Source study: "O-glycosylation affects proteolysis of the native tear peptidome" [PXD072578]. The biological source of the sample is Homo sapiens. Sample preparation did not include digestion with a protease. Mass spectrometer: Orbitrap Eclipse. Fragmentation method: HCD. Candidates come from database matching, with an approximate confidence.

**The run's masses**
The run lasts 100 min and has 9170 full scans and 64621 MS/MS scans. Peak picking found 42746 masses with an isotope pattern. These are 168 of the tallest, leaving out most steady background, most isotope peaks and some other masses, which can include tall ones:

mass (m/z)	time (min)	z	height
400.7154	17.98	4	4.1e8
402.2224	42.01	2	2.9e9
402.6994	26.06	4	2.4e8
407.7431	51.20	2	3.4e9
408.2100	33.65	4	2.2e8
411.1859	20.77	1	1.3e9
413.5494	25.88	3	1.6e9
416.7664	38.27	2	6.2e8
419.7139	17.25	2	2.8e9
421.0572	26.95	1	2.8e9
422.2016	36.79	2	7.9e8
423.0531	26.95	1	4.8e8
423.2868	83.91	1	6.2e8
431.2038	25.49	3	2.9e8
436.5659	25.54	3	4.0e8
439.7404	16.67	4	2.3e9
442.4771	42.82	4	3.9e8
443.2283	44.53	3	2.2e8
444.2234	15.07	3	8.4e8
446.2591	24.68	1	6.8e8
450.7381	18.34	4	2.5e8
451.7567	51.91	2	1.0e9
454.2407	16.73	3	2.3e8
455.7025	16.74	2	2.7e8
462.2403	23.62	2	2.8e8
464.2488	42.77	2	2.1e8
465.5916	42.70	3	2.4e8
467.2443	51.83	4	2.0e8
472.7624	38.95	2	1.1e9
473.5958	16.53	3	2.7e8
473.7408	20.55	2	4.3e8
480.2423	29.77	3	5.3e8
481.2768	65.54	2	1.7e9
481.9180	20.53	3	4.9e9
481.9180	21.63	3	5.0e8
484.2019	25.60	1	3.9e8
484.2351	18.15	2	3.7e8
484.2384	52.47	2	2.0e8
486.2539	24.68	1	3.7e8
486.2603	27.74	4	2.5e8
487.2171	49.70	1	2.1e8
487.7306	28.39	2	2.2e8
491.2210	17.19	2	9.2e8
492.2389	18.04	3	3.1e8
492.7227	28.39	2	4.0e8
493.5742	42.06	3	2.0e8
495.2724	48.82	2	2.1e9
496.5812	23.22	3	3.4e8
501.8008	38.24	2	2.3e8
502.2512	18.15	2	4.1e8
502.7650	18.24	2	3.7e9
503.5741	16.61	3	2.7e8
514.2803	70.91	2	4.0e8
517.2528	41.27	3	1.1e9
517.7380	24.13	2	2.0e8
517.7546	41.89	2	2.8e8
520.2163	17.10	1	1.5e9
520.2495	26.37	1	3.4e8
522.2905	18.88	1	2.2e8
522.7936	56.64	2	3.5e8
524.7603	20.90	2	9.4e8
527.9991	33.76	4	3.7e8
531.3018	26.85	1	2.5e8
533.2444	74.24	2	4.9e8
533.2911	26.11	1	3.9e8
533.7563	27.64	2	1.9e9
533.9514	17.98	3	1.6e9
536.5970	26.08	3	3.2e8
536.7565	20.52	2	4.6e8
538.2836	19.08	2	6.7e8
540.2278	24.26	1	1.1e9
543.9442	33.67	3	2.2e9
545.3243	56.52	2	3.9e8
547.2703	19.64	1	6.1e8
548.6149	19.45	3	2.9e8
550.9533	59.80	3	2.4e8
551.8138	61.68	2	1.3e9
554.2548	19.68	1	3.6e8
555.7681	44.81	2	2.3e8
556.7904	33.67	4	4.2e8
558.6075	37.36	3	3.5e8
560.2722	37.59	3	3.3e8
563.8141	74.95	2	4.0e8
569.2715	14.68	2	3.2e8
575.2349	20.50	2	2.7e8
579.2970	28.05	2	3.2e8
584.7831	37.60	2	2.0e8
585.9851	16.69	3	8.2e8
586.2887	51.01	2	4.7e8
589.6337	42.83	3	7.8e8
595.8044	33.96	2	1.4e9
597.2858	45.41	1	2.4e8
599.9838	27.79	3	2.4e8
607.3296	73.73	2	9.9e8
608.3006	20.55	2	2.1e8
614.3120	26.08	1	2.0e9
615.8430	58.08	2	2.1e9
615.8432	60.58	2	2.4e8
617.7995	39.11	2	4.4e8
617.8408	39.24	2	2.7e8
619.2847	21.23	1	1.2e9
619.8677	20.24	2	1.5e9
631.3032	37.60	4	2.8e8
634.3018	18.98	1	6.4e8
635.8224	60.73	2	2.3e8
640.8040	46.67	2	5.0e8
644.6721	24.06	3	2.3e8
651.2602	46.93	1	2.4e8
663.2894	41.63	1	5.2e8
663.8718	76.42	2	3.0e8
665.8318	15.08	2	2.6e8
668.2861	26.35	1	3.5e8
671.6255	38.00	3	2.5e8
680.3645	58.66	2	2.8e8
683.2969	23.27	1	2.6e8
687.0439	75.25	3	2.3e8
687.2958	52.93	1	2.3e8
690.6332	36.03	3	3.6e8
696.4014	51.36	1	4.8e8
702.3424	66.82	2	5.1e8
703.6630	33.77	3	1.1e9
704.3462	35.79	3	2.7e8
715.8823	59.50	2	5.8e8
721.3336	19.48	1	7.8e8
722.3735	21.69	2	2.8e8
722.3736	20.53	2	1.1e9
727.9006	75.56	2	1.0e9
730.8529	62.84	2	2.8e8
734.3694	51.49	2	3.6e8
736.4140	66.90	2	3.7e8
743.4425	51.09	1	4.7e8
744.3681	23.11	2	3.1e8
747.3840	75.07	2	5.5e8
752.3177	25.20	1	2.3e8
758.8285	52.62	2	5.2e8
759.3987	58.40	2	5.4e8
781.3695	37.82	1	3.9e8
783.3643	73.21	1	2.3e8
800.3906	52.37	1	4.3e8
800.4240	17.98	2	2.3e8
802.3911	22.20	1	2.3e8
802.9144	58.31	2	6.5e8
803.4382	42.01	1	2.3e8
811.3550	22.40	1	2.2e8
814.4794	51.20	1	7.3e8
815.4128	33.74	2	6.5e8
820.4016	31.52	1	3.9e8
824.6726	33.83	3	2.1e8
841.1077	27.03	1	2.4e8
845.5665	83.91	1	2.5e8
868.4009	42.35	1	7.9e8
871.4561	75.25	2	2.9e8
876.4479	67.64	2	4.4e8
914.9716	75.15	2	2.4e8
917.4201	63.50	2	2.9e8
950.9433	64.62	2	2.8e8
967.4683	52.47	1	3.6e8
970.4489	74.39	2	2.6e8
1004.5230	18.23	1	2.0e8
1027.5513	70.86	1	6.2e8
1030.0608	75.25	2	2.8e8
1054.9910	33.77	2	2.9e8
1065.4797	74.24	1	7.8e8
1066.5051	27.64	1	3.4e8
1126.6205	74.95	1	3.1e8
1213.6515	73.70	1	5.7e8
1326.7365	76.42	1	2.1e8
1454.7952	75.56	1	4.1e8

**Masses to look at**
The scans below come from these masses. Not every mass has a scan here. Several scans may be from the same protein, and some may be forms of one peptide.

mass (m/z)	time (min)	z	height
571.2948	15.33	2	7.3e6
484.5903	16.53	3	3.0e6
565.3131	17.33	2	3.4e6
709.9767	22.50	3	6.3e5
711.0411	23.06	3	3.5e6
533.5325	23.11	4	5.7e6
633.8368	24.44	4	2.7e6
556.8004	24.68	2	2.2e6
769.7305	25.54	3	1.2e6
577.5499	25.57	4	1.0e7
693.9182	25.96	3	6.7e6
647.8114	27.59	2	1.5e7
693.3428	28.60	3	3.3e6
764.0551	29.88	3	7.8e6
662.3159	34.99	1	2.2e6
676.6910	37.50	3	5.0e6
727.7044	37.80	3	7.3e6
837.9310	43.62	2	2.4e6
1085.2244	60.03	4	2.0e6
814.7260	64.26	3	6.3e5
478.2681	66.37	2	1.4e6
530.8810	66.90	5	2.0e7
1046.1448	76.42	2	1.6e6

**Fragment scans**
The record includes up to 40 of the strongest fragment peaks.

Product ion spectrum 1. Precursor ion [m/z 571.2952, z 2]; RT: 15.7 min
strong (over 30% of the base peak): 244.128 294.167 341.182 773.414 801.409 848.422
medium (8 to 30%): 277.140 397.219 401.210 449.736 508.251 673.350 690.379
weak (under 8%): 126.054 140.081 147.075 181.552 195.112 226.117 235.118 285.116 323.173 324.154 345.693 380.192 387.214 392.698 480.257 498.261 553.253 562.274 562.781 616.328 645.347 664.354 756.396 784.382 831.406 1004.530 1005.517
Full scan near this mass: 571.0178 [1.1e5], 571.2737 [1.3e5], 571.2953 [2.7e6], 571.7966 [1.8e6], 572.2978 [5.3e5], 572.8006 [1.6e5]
Interpretation: HRPPQGQPPQ
Probability: 99%
From: Basic salivary proline-rich protein 3 (PRB3, Q04118)
Fragment matches:
341.182 y3
801.409 b7
294.167 b2
244.128 y2
773.414 a7
848.422 y8
277.140 b2-NH3
401.210 b7++
449.736 b8++
508.251 internal-PPQGQ
673.350 b6
147.075 y1
562.781 precursor-NH3++
1004.530 y9
324.154 y3-NH3
831.406 y8-NH3
784.382 b7-NH3
498.261 b9++
616.328 b5
195.112 internal-PP
380.192 internal-PPQG
226.117 y2-H2O
392.698 b7-NH3++

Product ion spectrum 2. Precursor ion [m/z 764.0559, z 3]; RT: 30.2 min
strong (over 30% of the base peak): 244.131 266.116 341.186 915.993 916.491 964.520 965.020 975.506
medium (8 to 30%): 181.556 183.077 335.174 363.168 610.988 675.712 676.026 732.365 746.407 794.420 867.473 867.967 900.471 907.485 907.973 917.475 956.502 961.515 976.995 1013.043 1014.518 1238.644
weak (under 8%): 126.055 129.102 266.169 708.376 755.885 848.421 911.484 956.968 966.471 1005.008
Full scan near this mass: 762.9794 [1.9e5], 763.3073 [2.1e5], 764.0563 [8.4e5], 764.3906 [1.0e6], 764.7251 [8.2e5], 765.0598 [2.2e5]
Against scan 1, the neutral mass is about 1148.57 Da heavier. The peaks in common include scan 1's y2, y3 and y8. Shifted by that mass, divided by the ion's charge: that scan's b7++ to 975.506 (b19++ here).
Interpretation: (pyro)-QGPPPPPQGGRPHRPPQGQPPQ
Probability: 90%
From: Basic salivary proline-rich protein 3 (PRB3, Q04118)
Fragment matches:
965.020 y18++ iso1
964.520 y18++
266.116 b3
916.491 y17++ iso1
341.186 y3
915.993 y17++
975.506 b19++
244.131 y2
1013.043 y19++
867.967 y16++ iso1
867.473 y16++
335.174 a4
363.168 b4
907.485 y17-NH3++
1238.644 y11
966.471 b19-H2O++
848.421 y8
911.484 b18++

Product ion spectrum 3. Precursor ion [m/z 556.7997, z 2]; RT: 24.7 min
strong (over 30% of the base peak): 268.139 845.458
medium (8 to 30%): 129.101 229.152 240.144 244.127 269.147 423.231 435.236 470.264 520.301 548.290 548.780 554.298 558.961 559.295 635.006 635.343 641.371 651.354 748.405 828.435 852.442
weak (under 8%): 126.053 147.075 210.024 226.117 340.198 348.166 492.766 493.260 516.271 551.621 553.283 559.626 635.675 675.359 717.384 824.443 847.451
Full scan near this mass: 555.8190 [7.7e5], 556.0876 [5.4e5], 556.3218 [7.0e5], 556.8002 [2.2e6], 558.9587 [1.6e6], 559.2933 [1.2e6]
Interpretation: (pyro)-QRPPPPGRPQ
Probability: 99%
From: Basic salivary proline-rich protein 3 (PRB3, Q04118)
Fragment matches:
845.458 y8
268.139 b2
240.144 a2
244.127 y2
559.295 b5
651.354 y6
748.405 y7
548.290 precursor-NH3++
852.442 b8-NH3
435.236 b8++
423.231 y8++
828.435 y8-NH3
554.298 y5
492.766 y9-NH3++
348.166 b3-NH3
147.075 y1
226.117 y2-H2O

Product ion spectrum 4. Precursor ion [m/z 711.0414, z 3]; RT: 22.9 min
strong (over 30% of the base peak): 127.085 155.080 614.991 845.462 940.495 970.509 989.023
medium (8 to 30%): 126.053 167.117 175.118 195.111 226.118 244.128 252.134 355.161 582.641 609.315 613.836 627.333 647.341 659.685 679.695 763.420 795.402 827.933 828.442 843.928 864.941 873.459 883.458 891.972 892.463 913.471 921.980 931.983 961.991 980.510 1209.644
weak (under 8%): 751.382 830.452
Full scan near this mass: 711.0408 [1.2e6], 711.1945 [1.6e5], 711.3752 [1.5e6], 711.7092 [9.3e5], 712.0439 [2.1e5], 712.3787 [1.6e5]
Interpretation: GPPPQEGNKPQRPPPPGRPQ
Probability: 90%
From: Basic salivary proline-rich protein 3 (PRB3, Q04118)
Fragment matches:
989.023 y18++
940.495 y17++
127.085 a2
155.080 b2
845.462 y8
226.118 y2-H2O
980.510 y18-NH3++
659.685 y18+++
763.420 y14++
931.983 y17-NH3++
195.111 internal-PP
1209.644 y11-NH3
828.442 y8-NH3
244.128 y2
891.972 y16++
355.161 internal-PQE
883.458 y16-NH3++
827.933 y15++
167.117 internal-PP-CO
613.836 y11++
252.134 b3
627.333 y17+++

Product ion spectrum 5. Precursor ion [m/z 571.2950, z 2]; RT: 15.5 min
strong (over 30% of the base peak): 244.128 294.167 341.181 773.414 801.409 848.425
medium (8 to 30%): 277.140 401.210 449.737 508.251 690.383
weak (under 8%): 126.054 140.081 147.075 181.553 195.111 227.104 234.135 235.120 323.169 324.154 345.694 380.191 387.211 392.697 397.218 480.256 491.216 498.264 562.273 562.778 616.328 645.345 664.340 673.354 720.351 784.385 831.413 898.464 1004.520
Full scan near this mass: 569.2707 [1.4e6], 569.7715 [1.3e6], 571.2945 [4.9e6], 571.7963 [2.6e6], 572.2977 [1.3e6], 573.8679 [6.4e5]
Same precursor as scan 1 and at about the same time. Recurring here: scan 1's b7++, b8++, b9++, y1, y2, y3, y8 and y9.
Interpretation: HRPPQGQPPQ
Probability: 99%
From: Basic salivary proline-rich protein 3 (PRB3, Q04118)
Fragment matches:
341.181 y3
801.409 b7
294.167 b2
244.128 y2
773.414 a7
848.425 y8
277.140 b2-NH3
449.737 b8++
401.210 b7++
508.251 internal-PPQGQ
673.354 b6
147.075 y1
498.264 b9++
831.413 y8-NH3
562.778 precursor-NH3++
616.328 b5
1004.520 y9
195.111 internal-PP
323.169 y3-H2O
784.385 b7-NH3
324.154 y3-NH3
380.191 internal-PPQG
898.464 b8
227.104 y2-NH3
392.697 b7-NH3++

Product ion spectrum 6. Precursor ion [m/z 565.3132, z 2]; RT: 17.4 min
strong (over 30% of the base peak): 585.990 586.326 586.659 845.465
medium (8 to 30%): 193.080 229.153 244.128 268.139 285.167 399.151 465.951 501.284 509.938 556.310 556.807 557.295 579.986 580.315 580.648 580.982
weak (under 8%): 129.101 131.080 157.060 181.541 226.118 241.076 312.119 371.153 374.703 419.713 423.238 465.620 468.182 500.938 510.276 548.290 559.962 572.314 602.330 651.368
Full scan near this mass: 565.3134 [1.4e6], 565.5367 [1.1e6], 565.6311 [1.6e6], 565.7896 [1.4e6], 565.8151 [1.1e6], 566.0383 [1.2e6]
Relative to scan 3, the neutral mass is about 17.03 Da heavier. Shared peaks include scan 3's y2, y6, y8 and y8++. Shifted by that mass: that scan's b2 to 285.167.
Interpretation: QRPPPPGRPQ
Probability: 99%
From: Basic salivary proline-rich protein 3 (PRB3, Q04118)
Fragment matches:
845.465 y8
285.167 b2
268.139 b2-NH3
556.807 precursor-NH3++
556.310 precursor-H2O++
501.284 y9++
244.128 y2
226.118 y2-H2O
374.703 y7++
651.368 y6
423.238 y8++

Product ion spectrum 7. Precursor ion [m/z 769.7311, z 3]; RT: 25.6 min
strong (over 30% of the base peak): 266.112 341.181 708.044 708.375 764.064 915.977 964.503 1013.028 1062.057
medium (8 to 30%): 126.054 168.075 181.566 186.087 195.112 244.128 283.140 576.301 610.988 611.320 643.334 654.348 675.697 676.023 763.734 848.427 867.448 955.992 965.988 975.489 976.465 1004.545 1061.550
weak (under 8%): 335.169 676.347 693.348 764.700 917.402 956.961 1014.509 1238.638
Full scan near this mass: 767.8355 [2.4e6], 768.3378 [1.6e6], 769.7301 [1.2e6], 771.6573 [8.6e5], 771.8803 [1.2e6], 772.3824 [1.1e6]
Against scan 2, the neutral mass is about 17.03 Da heavier. The peaks in common include scan 2's y2, y3, y8, y11, y17++, y18++ and y19++. Moved by the same mass: scan 2's b3 to 283.140.
Interpretation: QGPPPPPQGGRPHRPPQGQPPQ
Probability: 90%
From: Basic salivary proline-rich protein 3 (PRB3, Q04118)
Fragment matches:
964.503 y18++
1013.028 y19++
708.375 y20+++ iso1
915.977 y17++
764.064 precursor-NH3+++
1062.057 y20++ iso1
266.112 b3-NH3
341.181 y3
708.044 y20+++
1061.550 y20++
763.734 precursor-H2O+++
168.075 b2-H2O
867.448 y16++
244.128 y2
643.334 b13-H2O++
283.140 b3
975.489 b19-NH3++
955.992 y18-NH3++
848.427 y8
195.112 internal-PP
186.087 b2
1238.638 y11

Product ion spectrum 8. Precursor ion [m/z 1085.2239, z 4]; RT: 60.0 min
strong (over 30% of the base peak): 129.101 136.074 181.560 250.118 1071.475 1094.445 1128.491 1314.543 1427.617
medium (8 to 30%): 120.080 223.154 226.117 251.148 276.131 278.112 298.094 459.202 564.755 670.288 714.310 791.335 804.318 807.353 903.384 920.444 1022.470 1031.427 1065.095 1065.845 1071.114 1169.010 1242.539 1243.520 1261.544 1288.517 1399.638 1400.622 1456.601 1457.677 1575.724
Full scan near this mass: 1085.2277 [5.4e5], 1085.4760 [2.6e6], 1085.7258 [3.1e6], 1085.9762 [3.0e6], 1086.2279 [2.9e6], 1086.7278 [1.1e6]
Interpretation: unassigned

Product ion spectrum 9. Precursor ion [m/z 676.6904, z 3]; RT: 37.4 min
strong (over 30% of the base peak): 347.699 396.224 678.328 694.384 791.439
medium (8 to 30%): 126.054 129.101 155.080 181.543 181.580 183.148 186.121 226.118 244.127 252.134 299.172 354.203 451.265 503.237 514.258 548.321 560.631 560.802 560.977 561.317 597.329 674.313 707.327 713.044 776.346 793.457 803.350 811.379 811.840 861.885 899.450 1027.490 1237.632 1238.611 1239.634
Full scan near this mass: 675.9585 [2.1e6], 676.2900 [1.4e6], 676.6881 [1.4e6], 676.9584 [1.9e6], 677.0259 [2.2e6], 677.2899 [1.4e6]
Interpretation: GPPPPGGNPQQPLPPPAGKPQ
Probability: 90%
From: Basic salivary proline-rich protein 3 (PRB3, Q04118)
Fragment matches:
791.439 y8
396.224 y8++
694.384 y7
347.699 y7++
226.118 y2-H2O
451.265 internal-PPAGK
548.321 internal-PPPAGK
1237.632 b13
1027.490 b11
155.080 b2
597.329 y6
899.450 b10
674.313 b8
252.134 b3
244.127 y2
299.172 y6++

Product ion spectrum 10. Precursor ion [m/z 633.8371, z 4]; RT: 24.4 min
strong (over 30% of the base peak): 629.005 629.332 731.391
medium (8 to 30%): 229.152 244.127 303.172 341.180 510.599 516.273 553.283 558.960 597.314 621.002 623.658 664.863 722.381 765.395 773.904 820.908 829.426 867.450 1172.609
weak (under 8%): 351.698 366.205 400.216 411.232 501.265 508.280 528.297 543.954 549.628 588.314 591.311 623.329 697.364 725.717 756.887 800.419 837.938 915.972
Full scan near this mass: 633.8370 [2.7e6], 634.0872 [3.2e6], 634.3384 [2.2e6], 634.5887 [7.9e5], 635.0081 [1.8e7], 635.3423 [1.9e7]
Against scan 7, this peptide measures about 225.15 Da heavier. Recurring here: scan 7's y2, y3, y16++ and y17++. Shifted by that mass: scan 7's b2 to 411.232 (b4 here), b3 to 508.280 (b5 here).
Interpretation: KPQGPPPPPQGGRPHRPPQGQPPQ
Probability: 90%
From: Basic salivary proline-rich protein 3 (PRB3, Q04118)
Fragment matches:
629.332 precursor-H2O++++
731.391 b21+++
341.180 y3
867.450 y16++
303.172 b6++
244.127 y2
588.314 b6-NH3
351.698 b7++
915.972 y17++
508.280 b5
411.232 b4

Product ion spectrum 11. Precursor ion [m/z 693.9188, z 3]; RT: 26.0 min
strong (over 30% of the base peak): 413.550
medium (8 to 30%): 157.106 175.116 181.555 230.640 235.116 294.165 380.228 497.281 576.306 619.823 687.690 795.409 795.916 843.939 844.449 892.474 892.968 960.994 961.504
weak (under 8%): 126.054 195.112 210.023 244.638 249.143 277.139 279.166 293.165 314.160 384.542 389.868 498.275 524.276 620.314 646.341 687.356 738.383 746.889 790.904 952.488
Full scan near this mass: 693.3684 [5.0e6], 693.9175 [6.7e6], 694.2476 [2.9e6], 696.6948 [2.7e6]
Interpretation: no peptide assigned

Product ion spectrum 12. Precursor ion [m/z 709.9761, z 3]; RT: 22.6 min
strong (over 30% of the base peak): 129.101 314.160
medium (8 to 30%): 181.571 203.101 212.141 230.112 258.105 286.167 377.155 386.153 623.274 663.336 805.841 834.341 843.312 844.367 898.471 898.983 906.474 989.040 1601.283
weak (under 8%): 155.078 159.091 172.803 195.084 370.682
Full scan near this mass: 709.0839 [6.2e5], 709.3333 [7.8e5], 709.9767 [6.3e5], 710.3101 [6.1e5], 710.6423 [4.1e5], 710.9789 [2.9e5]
Interpretation: no reliable match

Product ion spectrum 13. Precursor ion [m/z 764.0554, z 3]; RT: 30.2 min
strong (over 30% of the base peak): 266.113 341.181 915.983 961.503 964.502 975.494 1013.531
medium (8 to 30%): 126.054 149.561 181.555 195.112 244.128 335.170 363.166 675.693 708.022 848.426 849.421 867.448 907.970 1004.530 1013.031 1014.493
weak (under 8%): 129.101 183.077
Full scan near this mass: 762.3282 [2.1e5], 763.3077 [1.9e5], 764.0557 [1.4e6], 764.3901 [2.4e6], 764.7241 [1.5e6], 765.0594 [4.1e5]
The same precursor as scan 2 and at about the same time. The peaks in common include scan 2's b4, b19++, y2, y3, y8, y17++, y18++ and y19++.
Interpretation: (pyro)-QGPPPPPQGGRPHRPPQGQPPQ
Probability: 90%
From: Basic salivary proline-rich protein 3 (PRB3, Q04118)
Fragment matches:
964.502 y18++
266.113 b3
915.983 y17++
341.181 y3
1013.531 y19++ iso1
975.494 b19++
244.128 y2
1013.031 y19++
335.170 a4
363.166 b4
867.448 y16++
1004.530 y9
675.693 y19+++
848.426 y8
195.112 internal-PP

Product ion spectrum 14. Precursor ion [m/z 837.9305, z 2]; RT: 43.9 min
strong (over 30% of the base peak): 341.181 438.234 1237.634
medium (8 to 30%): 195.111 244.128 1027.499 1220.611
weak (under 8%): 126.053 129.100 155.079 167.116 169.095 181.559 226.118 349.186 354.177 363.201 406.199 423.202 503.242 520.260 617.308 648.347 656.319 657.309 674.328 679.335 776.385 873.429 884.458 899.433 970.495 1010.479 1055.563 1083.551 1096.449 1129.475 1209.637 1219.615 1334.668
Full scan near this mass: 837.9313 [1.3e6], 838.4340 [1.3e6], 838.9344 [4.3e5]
Relative to scan 9, the neutral mass is about 353.20 Da lighter. Recurring here: that scan's b2, b8, b10, b11 and b13. Shifted by that mass: scan 9's y6 to 244.128 (y3 here), y7 to 341.181 (y4 here), y8 to 438.234 (y5 here).
Interpretation: GPPPPGGNPQQPLPPPAG
Probability: 90%
From: Basic salivary proline-rich protein 3 (PRB3, Q04118)
Fragment matches:
438.234 y5
341.181 y4
1237.634 b13
244.128 y3
1027.499 b11
195.111 internal-PP
1220.611 b13-NH3
674.328 b8
363.201 internal-PPPA
1209.637 a13
169.095 internal-PA
155.079 b2
349.186 b4
657.309 b8-NH3
226.118 y3-H2O
1010.479 b11-NH3
167.116 internal-PP-CO
354.177 internal-PQQ
656.319 b8-H2O
1334.668 b14
1219.615 b13-H2O
899.433 b10

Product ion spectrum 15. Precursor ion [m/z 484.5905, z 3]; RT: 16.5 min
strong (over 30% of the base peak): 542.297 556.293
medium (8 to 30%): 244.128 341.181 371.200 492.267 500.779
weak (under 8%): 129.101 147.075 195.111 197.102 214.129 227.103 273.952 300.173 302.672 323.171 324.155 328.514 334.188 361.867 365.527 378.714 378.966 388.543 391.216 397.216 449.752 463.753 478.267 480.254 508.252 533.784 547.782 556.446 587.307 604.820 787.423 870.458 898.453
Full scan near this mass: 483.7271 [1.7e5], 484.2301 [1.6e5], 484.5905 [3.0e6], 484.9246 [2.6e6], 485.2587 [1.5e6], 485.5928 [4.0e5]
Against scan 1, the neutral mass is about 310.17 Da heavier. Shared peaks include that scan's y1, y2 and y3. Shifted by that mass, divided by the ion's charge: that scan's b7++ to 556.293 (b10++ here), b8++ to 604.820 (b11++ here).
Interpretation: GRPHRPPQGQPPQ
Probability: 99%
From: Basic salivary proline-rich protein 3 (PRB3, Q04118)
Fragment matches:
556.293 b10++
341.181 y3
244.128 y2
492.267 b9++
197.102 b2-NH3
547.782 b10-NH3++
214.129 b2
604.820 b11++
587.307 b5-NH3
463.753 b8++
147.075 y1
195.111 internal-PP
227.103 y2-NH3
324.155 y3-NH3
508.252 internal-PPQGQ
302.672 b5++
391.216 b7-NH3++
323.171 y3-H2O

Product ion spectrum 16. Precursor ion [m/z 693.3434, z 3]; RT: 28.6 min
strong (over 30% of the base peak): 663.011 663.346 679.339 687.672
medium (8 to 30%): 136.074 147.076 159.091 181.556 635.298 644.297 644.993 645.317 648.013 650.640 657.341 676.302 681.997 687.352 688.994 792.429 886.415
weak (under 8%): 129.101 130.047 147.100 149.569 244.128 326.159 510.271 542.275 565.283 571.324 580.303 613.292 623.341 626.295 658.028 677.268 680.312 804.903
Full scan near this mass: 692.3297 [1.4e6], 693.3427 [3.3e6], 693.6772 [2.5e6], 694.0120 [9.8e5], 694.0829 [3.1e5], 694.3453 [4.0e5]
Interpretation: unknown

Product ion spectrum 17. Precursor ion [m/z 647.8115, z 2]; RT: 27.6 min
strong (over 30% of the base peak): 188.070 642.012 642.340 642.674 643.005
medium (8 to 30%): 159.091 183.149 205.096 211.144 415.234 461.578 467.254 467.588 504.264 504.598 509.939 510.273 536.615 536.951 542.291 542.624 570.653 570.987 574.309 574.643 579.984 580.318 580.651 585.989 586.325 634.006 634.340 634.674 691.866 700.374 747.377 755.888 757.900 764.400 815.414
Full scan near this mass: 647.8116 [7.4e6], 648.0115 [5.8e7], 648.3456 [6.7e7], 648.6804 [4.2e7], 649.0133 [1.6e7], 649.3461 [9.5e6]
Interpretation: unidentified

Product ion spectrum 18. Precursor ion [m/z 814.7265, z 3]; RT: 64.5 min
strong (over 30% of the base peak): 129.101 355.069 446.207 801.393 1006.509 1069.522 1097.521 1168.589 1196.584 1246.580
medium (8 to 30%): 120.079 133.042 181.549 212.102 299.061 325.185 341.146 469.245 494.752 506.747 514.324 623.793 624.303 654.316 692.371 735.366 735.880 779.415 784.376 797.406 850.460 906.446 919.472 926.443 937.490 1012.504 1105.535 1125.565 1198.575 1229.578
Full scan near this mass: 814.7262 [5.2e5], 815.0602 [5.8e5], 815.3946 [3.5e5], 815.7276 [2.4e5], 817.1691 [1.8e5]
Interpretation: unknown

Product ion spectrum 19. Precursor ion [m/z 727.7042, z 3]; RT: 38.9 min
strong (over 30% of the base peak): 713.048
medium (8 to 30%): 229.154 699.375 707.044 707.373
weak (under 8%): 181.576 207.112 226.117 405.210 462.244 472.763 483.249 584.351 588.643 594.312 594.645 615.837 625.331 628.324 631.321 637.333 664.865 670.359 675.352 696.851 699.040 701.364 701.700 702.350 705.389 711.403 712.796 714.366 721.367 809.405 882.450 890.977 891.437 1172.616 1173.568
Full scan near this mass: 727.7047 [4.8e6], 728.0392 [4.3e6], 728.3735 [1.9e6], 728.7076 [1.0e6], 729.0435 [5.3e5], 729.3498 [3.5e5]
Interpretation: no confident match

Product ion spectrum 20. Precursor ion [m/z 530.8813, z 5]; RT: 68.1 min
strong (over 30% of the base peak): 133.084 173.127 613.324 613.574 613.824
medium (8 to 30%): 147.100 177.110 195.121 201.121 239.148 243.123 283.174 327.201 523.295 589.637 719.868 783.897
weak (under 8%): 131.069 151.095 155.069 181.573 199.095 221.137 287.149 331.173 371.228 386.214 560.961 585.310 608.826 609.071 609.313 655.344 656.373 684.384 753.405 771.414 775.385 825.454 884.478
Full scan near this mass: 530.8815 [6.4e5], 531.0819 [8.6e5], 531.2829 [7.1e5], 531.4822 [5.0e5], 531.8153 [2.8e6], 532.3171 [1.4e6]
Interpretation: unidentified

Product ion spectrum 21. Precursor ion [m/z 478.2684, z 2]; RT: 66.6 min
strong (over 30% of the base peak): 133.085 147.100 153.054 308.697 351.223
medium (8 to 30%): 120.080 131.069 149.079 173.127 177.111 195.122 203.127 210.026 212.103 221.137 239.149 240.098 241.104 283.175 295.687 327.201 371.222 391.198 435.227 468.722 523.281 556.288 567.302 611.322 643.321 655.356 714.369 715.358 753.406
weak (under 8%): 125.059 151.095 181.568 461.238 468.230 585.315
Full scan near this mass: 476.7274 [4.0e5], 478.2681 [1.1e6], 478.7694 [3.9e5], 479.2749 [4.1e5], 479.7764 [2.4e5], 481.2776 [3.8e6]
Interpretation: no peptide assigned

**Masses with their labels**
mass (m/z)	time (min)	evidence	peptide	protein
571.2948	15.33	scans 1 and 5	HRPPQGQPPQ	PRB3
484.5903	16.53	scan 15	GRPHRPPQGQPPQ	PRB3
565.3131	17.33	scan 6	QRPPPPGRPQ	PRB3
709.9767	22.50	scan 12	no label	-
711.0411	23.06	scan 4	GPPPQEGNKPQRPPPPGRPQ	PRB3
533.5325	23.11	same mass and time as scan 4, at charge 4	GPPPQEGNKPQRPPPPGRPQ	PRB3
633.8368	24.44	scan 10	KPQGPPPPPQGGRPHRPPQGQPPQ	PRB3
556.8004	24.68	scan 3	(pyro)-QRPPPPGRPQ	PRB3
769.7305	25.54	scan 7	QGPPPPPQGGRPHRPPQGQPPQ	PRB3
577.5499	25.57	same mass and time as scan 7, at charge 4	QGPPPPPQGGRPHRPPQGQPPQ	PRB3
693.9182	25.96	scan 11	no label	-
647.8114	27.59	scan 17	no label	-
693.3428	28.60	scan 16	no label	-
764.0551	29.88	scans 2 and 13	(pyro)-QGPPPPPQGGRPHRPPQGQPPQ	PRB3
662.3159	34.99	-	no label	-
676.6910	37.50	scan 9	GPPPPGGNPQQPLPPPAGKPQ	PRB3
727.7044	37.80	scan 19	no label	-
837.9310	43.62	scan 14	GPPPPGGNPQQPLPPPAG	PRB3
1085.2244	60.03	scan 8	no label	-
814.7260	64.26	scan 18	no label	-
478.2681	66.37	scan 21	no label	-
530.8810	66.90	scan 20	no label	-
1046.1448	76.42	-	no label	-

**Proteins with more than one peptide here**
- Scans 1, 2, 3, 4, 5, 6, 7, 9, 10, 13, 14 and 15: 8 peptides of Basic salivary proline-rich protein 3 (PRB3, Q04118). These scans cover residues 290-351 of its 351 residues.